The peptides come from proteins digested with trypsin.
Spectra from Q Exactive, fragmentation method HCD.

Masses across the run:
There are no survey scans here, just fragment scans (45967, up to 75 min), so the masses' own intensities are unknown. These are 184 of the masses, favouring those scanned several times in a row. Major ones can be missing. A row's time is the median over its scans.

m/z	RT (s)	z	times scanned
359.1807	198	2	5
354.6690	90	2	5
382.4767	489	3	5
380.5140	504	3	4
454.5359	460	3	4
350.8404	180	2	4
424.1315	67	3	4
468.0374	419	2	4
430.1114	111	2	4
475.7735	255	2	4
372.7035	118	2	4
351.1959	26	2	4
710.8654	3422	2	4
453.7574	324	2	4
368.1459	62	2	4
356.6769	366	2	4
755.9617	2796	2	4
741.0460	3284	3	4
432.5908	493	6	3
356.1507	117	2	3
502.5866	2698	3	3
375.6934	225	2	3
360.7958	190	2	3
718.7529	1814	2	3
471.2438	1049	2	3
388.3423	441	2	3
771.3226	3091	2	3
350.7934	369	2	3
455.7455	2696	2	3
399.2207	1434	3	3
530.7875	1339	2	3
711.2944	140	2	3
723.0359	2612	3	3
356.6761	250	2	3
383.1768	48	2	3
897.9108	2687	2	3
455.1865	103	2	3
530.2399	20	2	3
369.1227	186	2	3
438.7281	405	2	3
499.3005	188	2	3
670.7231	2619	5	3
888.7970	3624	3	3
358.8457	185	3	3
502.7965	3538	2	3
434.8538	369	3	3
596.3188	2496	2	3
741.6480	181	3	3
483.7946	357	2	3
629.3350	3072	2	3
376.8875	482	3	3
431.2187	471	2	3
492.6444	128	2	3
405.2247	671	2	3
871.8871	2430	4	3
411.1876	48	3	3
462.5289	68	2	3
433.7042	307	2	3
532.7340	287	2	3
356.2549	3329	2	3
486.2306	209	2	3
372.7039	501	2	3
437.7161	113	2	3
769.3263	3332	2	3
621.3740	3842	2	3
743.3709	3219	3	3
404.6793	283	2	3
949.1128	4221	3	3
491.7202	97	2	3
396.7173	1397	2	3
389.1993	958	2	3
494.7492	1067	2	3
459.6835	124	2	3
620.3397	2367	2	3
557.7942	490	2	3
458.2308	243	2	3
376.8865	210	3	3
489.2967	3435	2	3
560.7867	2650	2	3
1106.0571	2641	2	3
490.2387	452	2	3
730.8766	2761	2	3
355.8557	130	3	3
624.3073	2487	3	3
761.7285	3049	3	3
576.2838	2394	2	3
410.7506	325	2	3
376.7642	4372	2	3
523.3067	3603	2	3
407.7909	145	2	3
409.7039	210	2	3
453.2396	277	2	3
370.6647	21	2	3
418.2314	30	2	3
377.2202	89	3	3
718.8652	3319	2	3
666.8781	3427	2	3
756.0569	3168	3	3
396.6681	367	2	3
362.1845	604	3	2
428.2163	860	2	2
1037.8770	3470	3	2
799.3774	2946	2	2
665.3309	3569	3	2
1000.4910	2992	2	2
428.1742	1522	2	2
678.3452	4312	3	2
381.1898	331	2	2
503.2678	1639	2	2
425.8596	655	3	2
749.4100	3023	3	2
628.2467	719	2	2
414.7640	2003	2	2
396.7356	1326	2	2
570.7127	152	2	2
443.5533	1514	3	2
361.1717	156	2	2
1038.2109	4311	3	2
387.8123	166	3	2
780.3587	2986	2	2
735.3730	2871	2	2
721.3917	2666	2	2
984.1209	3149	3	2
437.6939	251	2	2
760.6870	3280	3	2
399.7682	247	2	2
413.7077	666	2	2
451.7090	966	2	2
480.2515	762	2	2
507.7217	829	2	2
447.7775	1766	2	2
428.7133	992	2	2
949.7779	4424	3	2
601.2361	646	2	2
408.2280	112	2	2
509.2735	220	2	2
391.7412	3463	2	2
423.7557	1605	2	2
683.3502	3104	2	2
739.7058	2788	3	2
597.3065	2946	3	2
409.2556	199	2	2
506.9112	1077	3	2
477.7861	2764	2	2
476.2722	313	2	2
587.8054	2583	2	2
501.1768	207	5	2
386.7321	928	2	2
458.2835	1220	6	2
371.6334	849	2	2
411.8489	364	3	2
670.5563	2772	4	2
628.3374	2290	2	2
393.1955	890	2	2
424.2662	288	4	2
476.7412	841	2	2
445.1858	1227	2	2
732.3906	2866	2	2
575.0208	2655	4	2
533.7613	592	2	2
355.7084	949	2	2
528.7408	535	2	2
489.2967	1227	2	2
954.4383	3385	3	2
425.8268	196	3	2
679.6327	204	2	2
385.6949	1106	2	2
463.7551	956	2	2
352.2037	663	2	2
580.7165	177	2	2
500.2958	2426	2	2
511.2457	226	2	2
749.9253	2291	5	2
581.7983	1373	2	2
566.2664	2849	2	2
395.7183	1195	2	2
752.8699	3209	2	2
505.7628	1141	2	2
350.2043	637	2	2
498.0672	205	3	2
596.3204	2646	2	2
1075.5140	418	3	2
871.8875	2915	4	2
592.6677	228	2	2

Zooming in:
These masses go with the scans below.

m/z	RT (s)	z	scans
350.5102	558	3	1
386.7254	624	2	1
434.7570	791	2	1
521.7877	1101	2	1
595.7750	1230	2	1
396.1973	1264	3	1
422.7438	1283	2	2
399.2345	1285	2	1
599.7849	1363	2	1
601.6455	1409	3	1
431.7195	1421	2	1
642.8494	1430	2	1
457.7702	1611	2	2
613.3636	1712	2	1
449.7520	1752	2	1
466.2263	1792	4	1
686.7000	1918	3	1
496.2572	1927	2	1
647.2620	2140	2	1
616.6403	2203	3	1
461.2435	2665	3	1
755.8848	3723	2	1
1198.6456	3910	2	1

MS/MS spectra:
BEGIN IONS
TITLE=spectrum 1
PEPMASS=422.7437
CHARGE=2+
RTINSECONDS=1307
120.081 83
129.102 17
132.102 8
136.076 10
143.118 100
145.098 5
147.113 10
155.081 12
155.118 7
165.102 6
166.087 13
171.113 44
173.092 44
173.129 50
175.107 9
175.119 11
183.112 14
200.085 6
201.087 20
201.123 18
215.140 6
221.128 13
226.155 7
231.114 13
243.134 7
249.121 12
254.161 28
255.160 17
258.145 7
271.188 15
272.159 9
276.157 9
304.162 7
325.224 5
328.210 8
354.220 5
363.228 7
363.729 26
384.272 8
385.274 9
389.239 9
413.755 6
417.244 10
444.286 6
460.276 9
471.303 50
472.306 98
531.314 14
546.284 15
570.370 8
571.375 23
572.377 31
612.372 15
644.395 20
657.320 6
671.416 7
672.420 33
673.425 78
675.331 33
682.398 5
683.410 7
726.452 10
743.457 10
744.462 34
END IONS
Ion assignments: y1 at 147.11, y2 at 276.16, y3 at 389.24, y4 at 460.28, y5 at 531.31, y6 at 644.40, b2 at 201.09, y1-H2O at 129.10, y2-H2O at 258.15, a2 at 173.09
Match: AELAALEK
Estimated confidence: probable, 90%

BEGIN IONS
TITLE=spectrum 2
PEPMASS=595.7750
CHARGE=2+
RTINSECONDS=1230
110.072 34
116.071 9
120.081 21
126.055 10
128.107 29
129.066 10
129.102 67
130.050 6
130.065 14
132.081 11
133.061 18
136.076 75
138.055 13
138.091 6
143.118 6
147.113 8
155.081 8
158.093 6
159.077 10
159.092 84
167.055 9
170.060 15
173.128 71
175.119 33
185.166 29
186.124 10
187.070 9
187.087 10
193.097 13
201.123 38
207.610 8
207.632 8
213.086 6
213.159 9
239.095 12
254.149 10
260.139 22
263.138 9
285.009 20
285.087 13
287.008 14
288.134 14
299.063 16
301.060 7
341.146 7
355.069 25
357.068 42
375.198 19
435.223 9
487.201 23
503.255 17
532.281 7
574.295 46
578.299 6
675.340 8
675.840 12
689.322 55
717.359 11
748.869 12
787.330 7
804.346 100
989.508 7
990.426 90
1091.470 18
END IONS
Ion assignments: y1 at 175.12, y3 at 375.20, y4 at 503.26, y5 at 574.30, y6 at 689.32, y7 at 804.35, y8 at 990.43, y9 at 1091.47, b2 at 201.12, y1-NH3 at 158.09, y8-NH3++ at 487.20, a2 at 173.13, internal-DA-CO at 159.08, internal-DA at 187.07, internal-TW-CO at 260.14, internal-TW at 288.13, Imm-W at 159.09
Match: VTWDDAQAER
Estimated confidence: confident, 99%

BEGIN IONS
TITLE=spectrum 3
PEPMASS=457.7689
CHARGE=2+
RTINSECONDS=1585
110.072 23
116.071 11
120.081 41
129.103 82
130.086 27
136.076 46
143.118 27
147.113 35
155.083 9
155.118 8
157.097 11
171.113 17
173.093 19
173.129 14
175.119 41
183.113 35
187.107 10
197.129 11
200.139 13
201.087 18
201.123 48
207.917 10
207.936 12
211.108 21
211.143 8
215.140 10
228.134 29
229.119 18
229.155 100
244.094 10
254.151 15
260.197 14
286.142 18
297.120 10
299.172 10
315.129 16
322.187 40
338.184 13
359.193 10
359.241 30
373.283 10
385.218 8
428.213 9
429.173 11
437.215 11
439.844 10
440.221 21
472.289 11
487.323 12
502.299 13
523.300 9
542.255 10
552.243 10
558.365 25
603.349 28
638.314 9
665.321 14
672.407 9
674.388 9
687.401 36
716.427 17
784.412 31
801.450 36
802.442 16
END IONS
Ion assignments: y1 at 147.11, y2 at 260.20, y3 at 373.28, y4 at 487.32, y5 at 558.37, y6 at 687.40, y7 at 801.45, b2 at 228.13, b4 at 428.21, b5 at 542.26, y1-H2O at 129.10, y1-NH3 at 130.09, y7-NH3 at 784.41, b2-NH3 at 211.11, b6-NH3 at 638.31, a2 at 200.14, internal-NEA-H2O at 297.12, internal-ANL at 299.17, internal-NEA at 315.13, internal-NEAN at 429.17
Match: LNEANLLK
Estimated confidence: confident, 99%

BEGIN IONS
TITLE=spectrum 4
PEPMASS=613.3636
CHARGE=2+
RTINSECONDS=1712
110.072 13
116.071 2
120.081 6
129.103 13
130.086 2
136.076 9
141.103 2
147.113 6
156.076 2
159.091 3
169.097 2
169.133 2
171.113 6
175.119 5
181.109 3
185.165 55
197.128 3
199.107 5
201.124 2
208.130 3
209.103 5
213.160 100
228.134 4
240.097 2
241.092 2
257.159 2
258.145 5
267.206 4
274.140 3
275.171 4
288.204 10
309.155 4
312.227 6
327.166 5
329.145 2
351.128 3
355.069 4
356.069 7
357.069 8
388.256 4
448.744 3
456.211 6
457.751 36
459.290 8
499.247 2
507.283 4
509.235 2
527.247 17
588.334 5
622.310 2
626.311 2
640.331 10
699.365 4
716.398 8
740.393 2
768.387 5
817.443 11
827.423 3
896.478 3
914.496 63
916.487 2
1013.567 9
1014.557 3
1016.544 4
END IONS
Ion assignments: y1 at 147.11, y2 at 275.17, y3 at 388.26, y4 at 459.29, y5 at 588.33, y6 at 716.40, y7 at 817.44, y8 at 914.50, y8++ at 457.75, y9 at 1013.57, y9++ at 507.28, b2 at 213.16, b3 at 312.23, y1-H2O at 129.10, y1-NH3 at 130.09, y2-H2O at 257.16, y2-NH3 at 258.15, y6-NH3 at 699.37, y8-H2O at 896.48, y8-H2O++ at 448.74, a2 at 185.17, internal-VP-CO at 169.13, internal-PT-CO at 171.11, internal-VP at 197.13, internal-PT at 199.11, internal-PTQ-H2O at 309.16, internal-PTQ at 327.17, internal-QEA at 329.15, internal-PTQE at 456.21, internal-PTQEA at 527.25, internal-PTQEAI at 640.33
Match: VLVPTQEAIQK
Estimated confidence: confident, 99%

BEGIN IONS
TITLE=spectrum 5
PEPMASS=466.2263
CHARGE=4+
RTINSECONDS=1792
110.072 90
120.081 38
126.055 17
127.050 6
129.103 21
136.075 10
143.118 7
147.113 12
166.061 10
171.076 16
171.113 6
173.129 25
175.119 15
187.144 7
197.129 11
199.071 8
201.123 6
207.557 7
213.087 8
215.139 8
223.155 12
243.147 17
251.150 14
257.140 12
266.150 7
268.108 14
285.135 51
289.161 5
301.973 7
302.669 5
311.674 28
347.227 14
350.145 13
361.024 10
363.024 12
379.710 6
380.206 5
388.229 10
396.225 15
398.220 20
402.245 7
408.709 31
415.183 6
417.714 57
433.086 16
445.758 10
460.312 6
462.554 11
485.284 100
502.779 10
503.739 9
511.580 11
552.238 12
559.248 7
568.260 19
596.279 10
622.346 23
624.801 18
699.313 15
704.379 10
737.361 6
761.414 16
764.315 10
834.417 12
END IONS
Ion assignments: y1 at 175.12, y2 at 289.16, y3 at 388.23, y4 at 485.28, y4++ at 243.15, y5 at 622.35, y5++ at 311.67, y6 at 737.36, y7 at 834.42, y7++ at 417.71, y9++ at 503.74, y10++ at 568.26, y11++ at 624.80, y12+++ at 462.55, y13+++ at 511.58, y7-H2O++ at 408.71, y10-H2O++ at 559.25, b2-H2O at 199.07, b5-H2O at 596.28, internal-SI-CO at 173.13, internal-PV at 197.13, internal-SI at 201.12, internal-DP at 213.09, internal-HI-CO at 223.16, internal-HI at 251.15, internal-FH-CO at 257.14, internal-FH at 285.14, internal-PDH at 350.15, internal-IFH at 398.22, internal-IEGD at 415.18, Imm-H at 110.07, Imm-F at 120.08
Match: ESIFHIEGDPDHPVNR
Estimated confidence: confident, 99%

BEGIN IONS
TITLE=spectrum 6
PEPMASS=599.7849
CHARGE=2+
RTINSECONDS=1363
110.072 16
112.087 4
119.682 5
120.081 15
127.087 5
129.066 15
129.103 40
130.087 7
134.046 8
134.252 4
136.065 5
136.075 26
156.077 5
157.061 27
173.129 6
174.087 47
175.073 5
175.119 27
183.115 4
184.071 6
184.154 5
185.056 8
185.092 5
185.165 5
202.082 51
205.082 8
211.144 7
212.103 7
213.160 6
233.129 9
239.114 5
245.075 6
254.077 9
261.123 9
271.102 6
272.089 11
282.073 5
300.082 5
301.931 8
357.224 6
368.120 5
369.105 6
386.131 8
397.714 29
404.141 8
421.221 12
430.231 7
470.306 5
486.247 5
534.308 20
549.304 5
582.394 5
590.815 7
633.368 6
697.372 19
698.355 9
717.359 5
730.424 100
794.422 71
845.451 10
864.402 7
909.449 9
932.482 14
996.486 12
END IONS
Ion assignments: y1 at 175.12, y3 at 421.22, y4 at 534.31, y5 at 697.37, y6 at 794.42, y6++ at 397.71, y7 at 909.45, y8 at 996.49, b2 at 202.08, b4 at 404.14, y3-CH4SO at 357.22, y4-CH4SO at 470.31, y5-CH4SO at 633.37, y6-CH4SO at 730.42, y7-CH4SO at 845.45, y8-CH4SO at 932.48, b2-H2O at 184.07, b2-NH3 at 185.06, b3-H2O at 271.10, b3-NH3 at 272.09, b4-H2O at 386.13, a2 at 174.09, a3 at 261.12, internal-SS-H2O at 157.06, internal-SS at 175.07, Imm-R-NH3 at 112.09, Imm-Y at 136.08
Match: NSSDPYIM[+15.9949]VR picked at isotope +1
Estimated confidence: probable, 95%

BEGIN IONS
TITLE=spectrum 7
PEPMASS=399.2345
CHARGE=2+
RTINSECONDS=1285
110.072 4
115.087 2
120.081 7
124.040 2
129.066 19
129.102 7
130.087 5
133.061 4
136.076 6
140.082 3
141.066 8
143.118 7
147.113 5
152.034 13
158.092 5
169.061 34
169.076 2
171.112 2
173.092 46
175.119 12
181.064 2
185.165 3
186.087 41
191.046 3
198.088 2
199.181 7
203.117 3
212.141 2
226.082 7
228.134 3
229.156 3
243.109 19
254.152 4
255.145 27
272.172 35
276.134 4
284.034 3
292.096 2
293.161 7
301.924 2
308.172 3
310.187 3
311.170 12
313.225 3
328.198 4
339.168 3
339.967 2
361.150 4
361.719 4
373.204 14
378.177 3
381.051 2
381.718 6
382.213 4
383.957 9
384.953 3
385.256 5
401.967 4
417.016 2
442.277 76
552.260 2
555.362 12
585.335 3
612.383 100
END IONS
Ion assignments: y1 at 175.12, y2 at 272.17, y3 at 385.26, y4 at 442.28, y5 at 555.36, y6 at 612.38, b2 at 186.09, b3 at 243.11, y2-NH3 at 255.15, b2-NH3 at 169.06, b3-NH3 at 226.08, b4-NH3 at 339.17, a2 at 158.09, internal-GI-CO at 143.12, internal-GI at 171.11, internal-GIG at 228.13
Match: GQGIGIPR
Estimated confidence: probable, 95%

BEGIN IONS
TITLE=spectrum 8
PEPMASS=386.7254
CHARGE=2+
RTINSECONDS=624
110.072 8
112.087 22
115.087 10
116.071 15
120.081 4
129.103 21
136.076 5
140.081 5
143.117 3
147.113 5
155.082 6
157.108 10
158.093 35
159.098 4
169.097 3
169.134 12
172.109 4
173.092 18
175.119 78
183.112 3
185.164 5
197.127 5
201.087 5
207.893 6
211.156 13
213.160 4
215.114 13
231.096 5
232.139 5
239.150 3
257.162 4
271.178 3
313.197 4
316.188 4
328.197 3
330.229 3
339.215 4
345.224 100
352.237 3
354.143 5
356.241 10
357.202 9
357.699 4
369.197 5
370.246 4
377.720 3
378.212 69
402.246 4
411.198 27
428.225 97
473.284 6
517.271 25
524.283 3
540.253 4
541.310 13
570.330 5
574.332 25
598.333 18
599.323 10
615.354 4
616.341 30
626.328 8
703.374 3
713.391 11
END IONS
Ion assignments: y1 at 175.12, y2 at 232.14, y3 at 345.22, y5 at 517.27, y6 at 616.34, b3 at 313.20, b4 at 428.23, b5 at 541.31, b6 at 598.33, y1-H2O at 157.11, y1-NH3 at 158.09, y2-NH3 at 215.11, y3-NH3 at 328.20, y6-NH3 at 599.32, b2-NH3 at 239.15, b4-NH3 at 411.20, b5-NH3 at 524.28, precursor-H2O++ at 377.72, precursor-NH3++ at 378.21, Imm-R-NH3 at 112.09, y1-NH3 isotope at 159.10
Match: RVGDLGR
Estimated confidence: confident, 99%

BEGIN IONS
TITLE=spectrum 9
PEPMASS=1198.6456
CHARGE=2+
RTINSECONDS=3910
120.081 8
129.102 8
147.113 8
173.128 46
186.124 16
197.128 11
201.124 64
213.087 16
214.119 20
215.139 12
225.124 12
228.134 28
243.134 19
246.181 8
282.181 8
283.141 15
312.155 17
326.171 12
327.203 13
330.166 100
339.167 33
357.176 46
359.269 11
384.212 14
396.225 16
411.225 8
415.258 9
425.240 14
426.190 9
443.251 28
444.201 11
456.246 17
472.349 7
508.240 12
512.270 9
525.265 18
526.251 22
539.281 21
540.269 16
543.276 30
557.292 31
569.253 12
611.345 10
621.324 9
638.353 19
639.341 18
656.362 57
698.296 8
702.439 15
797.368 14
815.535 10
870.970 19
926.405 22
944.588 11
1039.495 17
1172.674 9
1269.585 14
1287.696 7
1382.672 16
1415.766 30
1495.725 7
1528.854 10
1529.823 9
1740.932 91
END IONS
Ion assignments: y1 at 147.11, y2 at 246.18, y3 at 359.27, y4 at 472.35, y6 at 702.44, y10 at 1172.67, y11 at 1287.70, y13 at 1415.77, y14 at 1528.85, y16 at 1740.93, y16++ at 870.97, b2 at 201.12, b3 at 330.17, b4 at 443.25, b5 at 557.29, b6 at 656.36, y1-H2O at 129.10, b3-H2O at 312.16, b4-H2O at 425.24, b5-H2O at 539.28, b5-NH3 at 540.27, b6-H2O at 638.35, b6-NH3 at 639.34, a2 at 173.13, a4 at 415.26, internal-NV-CO at 186.12, internal-VP at 197.13, internal-PD at 213.09, internal-NV at 214.12, internal-IT at 215.14, internal-IE-H2O at 225.12, internal-IN at 228.13, internal-IE at 243.13, internal-PDI at 326.17, internal-INV at 327.20, internal-EIN-H2O at 339.17, internal-EIN at 357.18, internal-EINV at 456.25, internal-PDIGAD at 569.25
Match: SIEINVPDIGADEVEITEILVK
Estimated confidence: confident, 99%

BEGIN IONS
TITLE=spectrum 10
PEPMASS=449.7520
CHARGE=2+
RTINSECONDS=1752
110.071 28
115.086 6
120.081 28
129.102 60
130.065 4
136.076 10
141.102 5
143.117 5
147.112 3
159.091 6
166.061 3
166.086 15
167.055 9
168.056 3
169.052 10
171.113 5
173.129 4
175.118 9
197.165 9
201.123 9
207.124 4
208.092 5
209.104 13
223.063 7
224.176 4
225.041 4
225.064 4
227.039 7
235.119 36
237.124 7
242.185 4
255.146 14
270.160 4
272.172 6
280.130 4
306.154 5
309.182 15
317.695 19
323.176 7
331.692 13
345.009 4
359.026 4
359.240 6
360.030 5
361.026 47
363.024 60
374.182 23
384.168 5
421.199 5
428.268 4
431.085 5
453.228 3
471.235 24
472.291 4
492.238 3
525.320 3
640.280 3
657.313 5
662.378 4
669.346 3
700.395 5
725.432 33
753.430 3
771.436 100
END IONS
Ion assignments: y1 at 166.09, y2 at 237.12, y3 at 374.18, y4 at 471.24, y5 at 657.31, b2 at 242.19, b3 at 428.27, b4 at 525.32, b5 at 662.38, b5++ at 331.69, b2-H2O at 224.18, b5-NH3++ at 323.18, internal-PHA at 306.15, internal-WPH at 421.20, internal-WPHA at 492.24, Imm-H at 110.07, Imm-F at 120.08, Imm-W at 159.09
Match: KLWPHAF
Estimated confidence: probable, 95%

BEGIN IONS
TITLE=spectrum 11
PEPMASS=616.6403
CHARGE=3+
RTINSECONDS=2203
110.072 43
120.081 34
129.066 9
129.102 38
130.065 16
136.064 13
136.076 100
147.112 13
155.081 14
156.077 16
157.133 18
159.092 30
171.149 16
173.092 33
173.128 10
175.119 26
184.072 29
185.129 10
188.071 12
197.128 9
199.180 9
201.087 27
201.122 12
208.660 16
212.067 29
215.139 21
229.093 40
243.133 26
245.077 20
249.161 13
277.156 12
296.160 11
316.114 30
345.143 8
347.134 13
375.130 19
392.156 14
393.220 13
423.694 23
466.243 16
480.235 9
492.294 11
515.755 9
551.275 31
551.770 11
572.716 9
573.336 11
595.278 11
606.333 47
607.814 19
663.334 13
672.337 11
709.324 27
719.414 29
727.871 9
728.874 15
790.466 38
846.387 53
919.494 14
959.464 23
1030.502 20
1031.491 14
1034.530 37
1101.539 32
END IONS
Ion assignments: y1 at 175.12, y4 at 466.24, y5 at 595.28, y6 at 709.32, y7 at 846.39, y7++ at 423.69, y8 at 959.46, y8++ at 480.24, y9 at 1030.50, y9++ at 515.76, y10 at 1101.54, y10++ at 551.28, y11++ at 607.81, y12++ at 672.34, y13++ at 728.87, b2 at 229.09, b3 at 392.16, y12-H2O++ at 663.33, b2-NH3 at 212.07, b3-NH3 at 375.13, internal-AG at 129.07, internal-IA-CO at 157.13, internal-EA-CO at 173.09, internal-IA at 185.13, internal-EA at 201.09, internal-LE-CO at 215.14, internal-LE at 243.13, internal-YL-CO at 249.16, internal-YL at 277.16, internal-AAIH at 393.22, Imm-H at 110.07, Imm-Y at 136.08
Match: NNYLEIAAIHNEAGYR
Estimated confidence: confident, 99%

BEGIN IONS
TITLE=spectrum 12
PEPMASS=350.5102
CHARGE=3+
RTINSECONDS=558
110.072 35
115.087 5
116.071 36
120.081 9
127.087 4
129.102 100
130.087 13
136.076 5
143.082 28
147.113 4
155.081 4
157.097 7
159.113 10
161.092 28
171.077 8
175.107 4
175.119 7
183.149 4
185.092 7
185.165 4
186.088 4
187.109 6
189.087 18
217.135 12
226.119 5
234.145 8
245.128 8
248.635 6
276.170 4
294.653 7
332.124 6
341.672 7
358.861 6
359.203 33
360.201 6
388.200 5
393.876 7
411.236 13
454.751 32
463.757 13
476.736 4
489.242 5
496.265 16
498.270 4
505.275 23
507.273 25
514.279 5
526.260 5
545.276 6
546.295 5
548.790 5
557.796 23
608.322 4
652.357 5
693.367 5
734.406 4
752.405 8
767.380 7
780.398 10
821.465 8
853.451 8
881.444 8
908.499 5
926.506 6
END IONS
Ion assignments: y1 at 175.12, y3 at 359.20, y4 at 496.27, y4++ at 248.64, y6 at 652.36, y7 at 767.38, y9++ at 476.74, b2 at 155.08, y2-NH3 at 245.13, a2 at 127.09, Imm-H at 110.07
Match: PGQDGVHPSR
Estimated confidence: confident, 99%

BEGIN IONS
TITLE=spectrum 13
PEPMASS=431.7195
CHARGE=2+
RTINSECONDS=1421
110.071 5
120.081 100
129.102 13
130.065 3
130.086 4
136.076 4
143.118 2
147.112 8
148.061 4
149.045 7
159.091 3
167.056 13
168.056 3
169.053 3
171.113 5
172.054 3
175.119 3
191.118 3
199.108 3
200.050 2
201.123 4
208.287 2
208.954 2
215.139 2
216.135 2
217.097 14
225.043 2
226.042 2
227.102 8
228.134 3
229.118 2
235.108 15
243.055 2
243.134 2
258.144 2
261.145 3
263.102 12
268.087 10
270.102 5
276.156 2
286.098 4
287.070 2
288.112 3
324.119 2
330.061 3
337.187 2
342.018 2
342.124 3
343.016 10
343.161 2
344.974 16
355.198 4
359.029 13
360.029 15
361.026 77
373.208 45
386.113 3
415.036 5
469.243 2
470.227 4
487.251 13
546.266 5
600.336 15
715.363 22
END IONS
Ion assignments: y1 at 147.11, y2 at 276.16, y3 at 373.21, y4 at 487.25, y5 at 600.34, y6 at 715.36, b2 at 263.10, y1-H2O at 129.10, y1-NH3 at 130.09, y2-H2O at 258.14, y3-H2O at 355.20, y4-H2O at 469.24, y4-NH3 at 470.23, a2 at 235.11, internal-PE-CO at 199.11, internal-DI-CO at 201.12, internal-PE at 227.10, internal-IN at 228.13, internal-DI at 229.12, internal-DIN at 343.16, Imm-F at 120.08
Match: FDINPEK
Estimated confidence: confident, 99%

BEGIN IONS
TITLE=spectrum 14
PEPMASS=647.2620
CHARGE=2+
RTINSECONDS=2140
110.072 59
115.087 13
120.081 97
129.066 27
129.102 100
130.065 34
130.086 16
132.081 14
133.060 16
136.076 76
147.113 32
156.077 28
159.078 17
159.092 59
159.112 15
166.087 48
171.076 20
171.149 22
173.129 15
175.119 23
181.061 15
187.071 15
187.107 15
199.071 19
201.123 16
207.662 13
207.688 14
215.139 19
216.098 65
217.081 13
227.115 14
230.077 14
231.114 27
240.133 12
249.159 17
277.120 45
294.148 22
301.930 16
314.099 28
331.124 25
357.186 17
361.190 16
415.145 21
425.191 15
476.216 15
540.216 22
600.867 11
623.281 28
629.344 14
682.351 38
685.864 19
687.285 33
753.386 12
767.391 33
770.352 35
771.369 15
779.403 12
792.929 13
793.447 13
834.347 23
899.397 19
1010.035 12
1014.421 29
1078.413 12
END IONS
Ion assignments: y1 at 147.11, y2 at 294.15, y3 at 425.19, y4 at 540.22, y5 at 687.29, y6 at 834.35, y8 at 1078.41, b2 at 216.10, b3 at 331.12, y1-H2O at 129.10, y1-NH3 at 130.09, y2-NH3 at 277.12, y3-CH4SO at 361.19, y4-CH4SO at 476.22, y5-CH4SO at 623.28, y6-CH4SO at 770.35, y7-CH4SO at 899.40, y8-CH4SO at 1014.42, b2-NH3 at 199.07, b3-NH3 at 314.10, Imm-F at 120.08
Match: TNDEFFDMM[+15.9949]K
Estimated confidence: probable, 95%
Other candidates: TNDEFFDM[+15.9949]MK [unlikely, 5%]
Localization is not certain.

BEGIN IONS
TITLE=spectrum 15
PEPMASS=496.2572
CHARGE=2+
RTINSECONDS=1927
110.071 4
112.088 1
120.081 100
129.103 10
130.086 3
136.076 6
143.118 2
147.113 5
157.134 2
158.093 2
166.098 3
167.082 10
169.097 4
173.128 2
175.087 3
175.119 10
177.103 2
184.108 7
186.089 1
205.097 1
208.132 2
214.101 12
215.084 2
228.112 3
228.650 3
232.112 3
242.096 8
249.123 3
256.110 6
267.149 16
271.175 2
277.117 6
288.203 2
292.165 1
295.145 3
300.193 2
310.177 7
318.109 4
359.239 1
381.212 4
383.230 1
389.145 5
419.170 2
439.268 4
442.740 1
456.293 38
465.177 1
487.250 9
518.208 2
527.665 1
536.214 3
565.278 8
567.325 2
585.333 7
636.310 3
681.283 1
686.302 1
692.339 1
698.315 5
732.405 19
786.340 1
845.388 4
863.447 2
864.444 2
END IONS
Ion assignments: y1 at 175.12, y2 at 288.20, y3 at 359.24, y4 at 456.29, y4++ at 228.65, y5 at 585.33, y6 at 732.41, y7 at 863.45, b4 at 536.21, y1-NH3 at 158.09, y2-NH3 at 271.18, y4-NH3 at 439.27, y5-H2O at 567.33, b2-H2O at 242.10, b4-H2O at 518.21, b6-H2O at 686.30, a2 at 232.11, precursor-H2O++ at 487.25, internal-PA at 169.10, internal-FE-CO at 249.12, internal-FE at 277.12, Imm-R-NH3 at 112.09, Imm-F at 120.08
Match: QMFEPALR
Estimated confidence: confident, 99%

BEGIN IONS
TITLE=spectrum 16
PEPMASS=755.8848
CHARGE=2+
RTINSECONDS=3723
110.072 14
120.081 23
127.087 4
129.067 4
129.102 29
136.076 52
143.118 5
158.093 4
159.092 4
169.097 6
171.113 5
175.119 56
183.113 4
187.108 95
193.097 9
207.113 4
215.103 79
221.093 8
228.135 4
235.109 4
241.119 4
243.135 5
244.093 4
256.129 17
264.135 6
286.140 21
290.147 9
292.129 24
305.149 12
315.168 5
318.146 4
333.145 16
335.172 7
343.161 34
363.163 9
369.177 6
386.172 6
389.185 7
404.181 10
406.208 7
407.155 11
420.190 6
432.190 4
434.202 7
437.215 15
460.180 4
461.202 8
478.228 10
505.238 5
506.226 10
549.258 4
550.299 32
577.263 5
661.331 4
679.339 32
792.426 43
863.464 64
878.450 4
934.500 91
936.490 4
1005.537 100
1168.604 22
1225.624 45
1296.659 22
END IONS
Ion assignments: y1 at 175.12, y2 at 290.15, y3 at 437.22, y4 at 550.30, y5 at 679.34, y6 at 792.43, y7 at 863.46, y8 at 934.50, y9 at 1005.54, y10 at 1168.60, y11 at 1225.62, y12 at 1296.66, b2 at 215.10, b3 at 286.14, b4 at 343.16, b5 at 506.23, b6 at 577.26, y1-NH3 at 158.09, y3-NH3 at 420.19, y5-H2O at 661.33, a2 at 187.11, a4 at 315.17, a5 at 478.23, internal-AG at 129.07, internal-VA-CO at 143.12, internal-VA at 171.11, internal-GY-CO at 193.10, internal-YA-CO at 207.11, internal-GY at 221.09, internal-VAG at 228.14, internal-YA at 235.11, internal-LE at 243.14, internal-AGY at 292.13, Imm-F at 120.08, Imm-Y at 136.08
Match: DVAGYAAALELFDR
Estimated confidence: confident, 99%

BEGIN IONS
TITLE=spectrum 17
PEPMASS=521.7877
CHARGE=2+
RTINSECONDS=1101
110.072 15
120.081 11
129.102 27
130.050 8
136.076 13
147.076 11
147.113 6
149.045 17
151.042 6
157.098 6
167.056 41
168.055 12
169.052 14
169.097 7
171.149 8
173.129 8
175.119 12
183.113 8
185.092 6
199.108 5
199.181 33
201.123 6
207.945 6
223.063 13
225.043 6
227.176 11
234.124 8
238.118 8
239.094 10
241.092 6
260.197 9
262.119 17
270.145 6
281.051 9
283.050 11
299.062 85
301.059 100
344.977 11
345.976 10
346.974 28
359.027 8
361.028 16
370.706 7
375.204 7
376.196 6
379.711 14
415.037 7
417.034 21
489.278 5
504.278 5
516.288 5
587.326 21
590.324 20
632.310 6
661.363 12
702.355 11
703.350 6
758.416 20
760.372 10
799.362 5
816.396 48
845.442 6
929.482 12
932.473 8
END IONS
Ion assignments: y1 at 175.12, y4 at 516.29, y5 at 587.33, y6 at 702.36, y7 at 816.40, y8 at 929.48, b2 at 227.18, a2 at 199.18
Match: ILNDANNIR
Estimated confidence: probable, 95%

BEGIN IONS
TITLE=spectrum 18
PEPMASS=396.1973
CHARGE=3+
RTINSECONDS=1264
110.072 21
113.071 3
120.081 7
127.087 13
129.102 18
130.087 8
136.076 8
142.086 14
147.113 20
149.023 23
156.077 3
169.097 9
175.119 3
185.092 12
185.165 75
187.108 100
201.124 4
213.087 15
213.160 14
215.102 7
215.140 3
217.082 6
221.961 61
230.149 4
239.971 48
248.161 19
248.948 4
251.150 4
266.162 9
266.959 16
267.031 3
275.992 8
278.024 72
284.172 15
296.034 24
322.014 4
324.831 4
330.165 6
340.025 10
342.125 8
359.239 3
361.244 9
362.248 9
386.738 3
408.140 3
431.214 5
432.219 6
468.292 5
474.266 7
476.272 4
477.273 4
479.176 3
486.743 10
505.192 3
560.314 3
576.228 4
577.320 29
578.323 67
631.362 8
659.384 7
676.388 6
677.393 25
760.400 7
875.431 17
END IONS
Ion assignments: y1 at 147.11, y2 at 284.17, y4 at 468.29, y5 at 631.36, y6 at 760.40, y7 at 875.43, y8++ at 486.74, y8+++ at 324.83, b2 at 215.10, y1-H2O at 129.10, y1-NH3 at 130.09, y2-H2O at 266.16, a2 at 187.11, internal-DEY at 408.14, internal-DEYA at 479.18, internal-PDEY at 505.19, internal-PDEYA at 576.23, Imm-H at 110.07, Imm-Y at 136.08
Match: DVPDEYALHK
Estimated confidence: confident, 99%
Apparently also in the isolation window: LVTDLTK [z=2] - b2 at 213.16, y2 at 248.16, y3 at 361.24, y4 at 476.27, y5 at 577.32, y6 at 676.39

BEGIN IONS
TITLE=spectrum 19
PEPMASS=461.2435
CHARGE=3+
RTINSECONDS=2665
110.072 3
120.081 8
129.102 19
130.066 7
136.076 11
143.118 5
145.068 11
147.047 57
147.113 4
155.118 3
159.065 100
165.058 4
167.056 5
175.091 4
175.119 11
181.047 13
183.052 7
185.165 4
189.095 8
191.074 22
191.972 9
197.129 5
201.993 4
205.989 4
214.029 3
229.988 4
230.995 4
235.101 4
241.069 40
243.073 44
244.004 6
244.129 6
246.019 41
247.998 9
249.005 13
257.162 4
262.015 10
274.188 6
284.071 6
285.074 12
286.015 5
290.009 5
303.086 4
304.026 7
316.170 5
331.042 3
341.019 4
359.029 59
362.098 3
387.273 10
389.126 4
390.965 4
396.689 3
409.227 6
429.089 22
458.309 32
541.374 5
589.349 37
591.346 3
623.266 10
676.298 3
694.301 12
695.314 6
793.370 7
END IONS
Ion assignments: y1 at 175.12, y2 at 274.19, y3 at 387.27, y4 at 458.31, y5 at 589.35, b2 at 244.13, b5 at 623.27, b6 at 694.30, b7 at 793.37, y2-NH3 at 257.16, b6-H2O at 676.30, Imm-Y at 136.08
Match: KDTYDAVMALVR
Estimated confidence: confident, 99%

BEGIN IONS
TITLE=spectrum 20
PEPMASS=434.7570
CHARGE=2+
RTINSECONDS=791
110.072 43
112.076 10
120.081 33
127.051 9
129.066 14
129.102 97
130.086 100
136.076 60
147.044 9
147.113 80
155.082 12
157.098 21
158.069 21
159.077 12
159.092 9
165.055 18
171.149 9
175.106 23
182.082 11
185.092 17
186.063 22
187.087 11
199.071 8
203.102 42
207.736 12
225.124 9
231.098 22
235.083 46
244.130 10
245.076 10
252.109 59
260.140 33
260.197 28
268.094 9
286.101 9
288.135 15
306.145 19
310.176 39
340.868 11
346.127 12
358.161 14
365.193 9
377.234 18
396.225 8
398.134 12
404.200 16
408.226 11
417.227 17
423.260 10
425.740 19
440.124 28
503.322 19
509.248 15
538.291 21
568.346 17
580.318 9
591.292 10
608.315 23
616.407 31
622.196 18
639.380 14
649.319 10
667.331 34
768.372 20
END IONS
Ion assignments: y1 at 147.11, y2 at 260.20, y5 at 503.32, y6 at 616.41, y7++ at 377.23, b2 at 252.11, b3 at 365.19, b5 at 509.25, b6 at 608.32, y1-H2O at 129.10, y1-NH3 at 130.09, b2-NH3 at 235.08, b6-NH3 at 591.29, a6 at 580.32, precursor-NH3++ at 425.74, internal-SGV at 244.13, Imm-H at 110.07
Match: NHLSGVLK picked at isotope +1
Estimated confidence: confident, 99%

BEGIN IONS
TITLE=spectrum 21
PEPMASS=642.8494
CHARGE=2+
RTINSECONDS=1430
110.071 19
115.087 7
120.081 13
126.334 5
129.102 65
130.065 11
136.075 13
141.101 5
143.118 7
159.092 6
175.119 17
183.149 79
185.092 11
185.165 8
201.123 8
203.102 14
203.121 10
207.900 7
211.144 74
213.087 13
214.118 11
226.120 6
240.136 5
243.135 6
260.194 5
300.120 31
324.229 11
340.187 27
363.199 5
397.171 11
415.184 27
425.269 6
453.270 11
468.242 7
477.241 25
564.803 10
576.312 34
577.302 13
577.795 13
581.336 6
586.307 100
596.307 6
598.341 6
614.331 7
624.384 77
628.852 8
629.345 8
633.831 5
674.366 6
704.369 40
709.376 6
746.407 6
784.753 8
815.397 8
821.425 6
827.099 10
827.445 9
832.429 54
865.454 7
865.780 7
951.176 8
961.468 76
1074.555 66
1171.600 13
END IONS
Ion assignments: y1 at 175.12, y3 at 363.20, y4 at 477.24, y5 at 576.31, y6 at 704.37, y7 at 832.43, y8 at 961.47, y9 at 1074.56, y10 at 1171.60, y10++ at 586.31, b2 at 211.14, b3 at 324.23, b4 at 453.27, b5 at 581.34, y7-NH3 at 815.40, y10-H2O++ at 577.30, y10-NH3++ at 577.80, a2 at 183.15, internal-VN at 214.12, internal-LE at 243.14, internal-PLE at 340.19, internal-PLEQ at 468.24, internal-PLEQQ at 596.31
Match: LPLEQQVNSTR
Estimated confidence: confident, 99%

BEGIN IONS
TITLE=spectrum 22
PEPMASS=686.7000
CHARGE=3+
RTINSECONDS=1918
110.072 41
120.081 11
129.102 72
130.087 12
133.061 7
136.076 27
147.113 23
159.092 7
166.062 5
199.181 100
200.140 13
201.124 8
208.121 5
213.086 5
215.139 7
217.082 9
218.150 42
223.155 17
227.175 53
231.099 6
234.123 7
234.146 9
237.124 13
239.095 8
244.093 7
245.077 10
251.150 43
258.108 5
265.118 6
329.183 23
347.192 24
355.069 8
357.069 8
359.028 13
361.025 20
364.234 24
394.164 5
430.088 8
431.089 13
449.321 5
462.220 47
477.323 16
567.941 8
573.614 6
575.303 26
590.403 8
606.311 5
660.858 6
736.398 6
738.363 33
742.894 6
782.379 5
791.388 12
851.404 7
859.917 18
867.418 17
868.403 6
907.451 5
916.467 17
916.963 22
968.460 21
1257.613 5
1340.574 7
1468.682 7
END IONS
Ion assignments: y1 at 147.11, y2 at 218.15, y3 at 347.19, y4 at 462.22, y5 at 575.30, y6 at 738.36, y7 at 867.42, y8 at 968.46, y11 at 1340.57, y12 at 1468.68, y13++ at 791.39, y14++ at 859.92, y14+++ at 573.61, y15++ at 916.47, b2 at 227.18, b4 at 477.32, b5 at 590.40, b11++ at 660.86, y1-H2O at 129.10, y1-NH3 at 130.09, y2-H2O at 200.14, y2-NH3 at 201.12, y3-H2O at 329.18, y13-H2O++ at 782.38, y14-NH3++ at 851.40, y15-H2O++ at 907.45, a2 at 199.18, a4 at 449.32, internal-TE-H2O at 213.09, internal-DE-CO at 217.08, internal-LH-CO at 223.16, internal-TE at 231.10, internal-DE at 245.08, internal-LH at 251.15, internal-EQ at 258.11, internal-ILH at 364.23, internal-TEY at 394.16, Imm-H at 110.07, Imm-Y at 136.08, y15++ isotope at 916.96
Match: IILHLKDEQTEYLN[+0.9840]EAK
Estimated confidence: confident, 99%

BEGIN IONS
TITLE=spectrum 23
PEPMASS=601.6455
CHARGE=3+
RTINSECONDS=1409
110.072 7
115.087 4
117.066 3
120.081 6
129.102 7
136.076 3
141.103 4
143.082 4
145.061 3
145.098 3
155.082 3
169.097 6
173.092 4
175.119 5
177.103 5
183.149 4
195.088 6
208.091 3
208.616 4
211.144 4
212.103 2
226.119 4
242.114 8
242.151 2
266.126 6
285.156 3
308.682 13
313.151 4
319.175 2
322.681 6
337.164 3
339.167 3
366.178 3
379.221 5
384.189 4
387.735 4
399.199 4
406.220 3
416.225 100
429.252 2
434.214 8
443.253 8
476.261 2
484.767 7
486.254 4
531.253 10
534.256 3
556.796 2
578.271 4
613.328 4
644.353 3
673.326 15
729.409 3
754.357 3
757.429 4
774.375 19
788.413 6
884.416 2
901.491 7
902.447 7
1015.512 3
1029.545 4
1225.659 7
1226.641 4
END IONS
Ion assignments: y1 at 175.12, y3 at 319.18, y4 at 416.23, y4++ at 208.62, y5 at 531.25, y5++ at 266.13, y7 at 673.33, y7++ at 337.16, y8 at 774.38, y9 at 902.45, y10 at 1015.51, y12 at 1225.66, y12++ at 613.33, b2 at 145.06, b3 at 242.11, b4 at 313.15, b5 at 384.19, b7 at 578.27, b9 at 788.41, b10 at 901.49, b11 at 1029.55, y4-NH3 at 399.20, y9-H2O at 884.42, b5-H2O at 366.18, b12-H2O++ at 556.80, a2 at 117.07, a4 at 285.16, internal-AA-CO at 115.09, internal-PA-CO at 141.10, internal-AA at 143.08, internal-TA-CO at 145.10, internal-GP at 155.08, internal-PA at 169.10, internal-TA at 173.09, internal-PL-CO at 183.15, internal-GH at 195.09, internal-PL at 211.14, internal-GPA at 226.12, internal-LQ at 242.15, internal-PAAGH at 434.21, Imm-H at 110.07
Match: SGPAAGHPLLQTAADPSGR
Estimated confidence: confident, 99%

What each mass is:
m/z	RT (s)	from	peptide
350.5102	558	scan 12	PGQDGVHPSR
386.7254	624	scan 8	RVGDLGR
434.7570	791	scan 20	NHLSGVLK picked at isotope +1
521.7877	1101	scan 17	ILNDANNIR
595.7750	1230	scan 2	VTWDDAQAER
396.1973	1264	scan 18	DVPDEYALHK
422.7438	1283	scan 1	AELAALEK
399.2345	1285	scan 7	GQGIGIPR
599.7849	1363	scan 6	NSSDPYIM[+15.9949]VR picked at isotope +1
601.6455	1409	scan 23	SGPAAGHPLLQTAADPSGR
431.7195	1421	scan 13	FDINPEK
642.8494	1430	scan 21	LPLEQQVNSTR
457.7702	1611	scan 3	LNEANLLK
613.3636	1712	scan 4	VLVPTQEAIQK
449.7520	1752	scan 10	KLWPHAF
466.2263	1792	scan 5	ESIFHIEGDPDHPVNR
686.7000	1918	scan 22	IILHLKDEQTEYLN[+0.9840]EAK
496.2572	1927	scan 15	QMFEPALR
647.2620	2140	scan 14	TNDEFFDMM[+15.9949]K (site uncertain)
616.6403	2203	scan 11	NNYLEIAAIHNEAGYR
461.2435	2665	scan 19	KDTYDAVMALVR
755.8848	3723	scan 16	DVAGYAAALELFDR
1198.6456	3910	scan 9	SIEINVPDIGADEVEITEILVK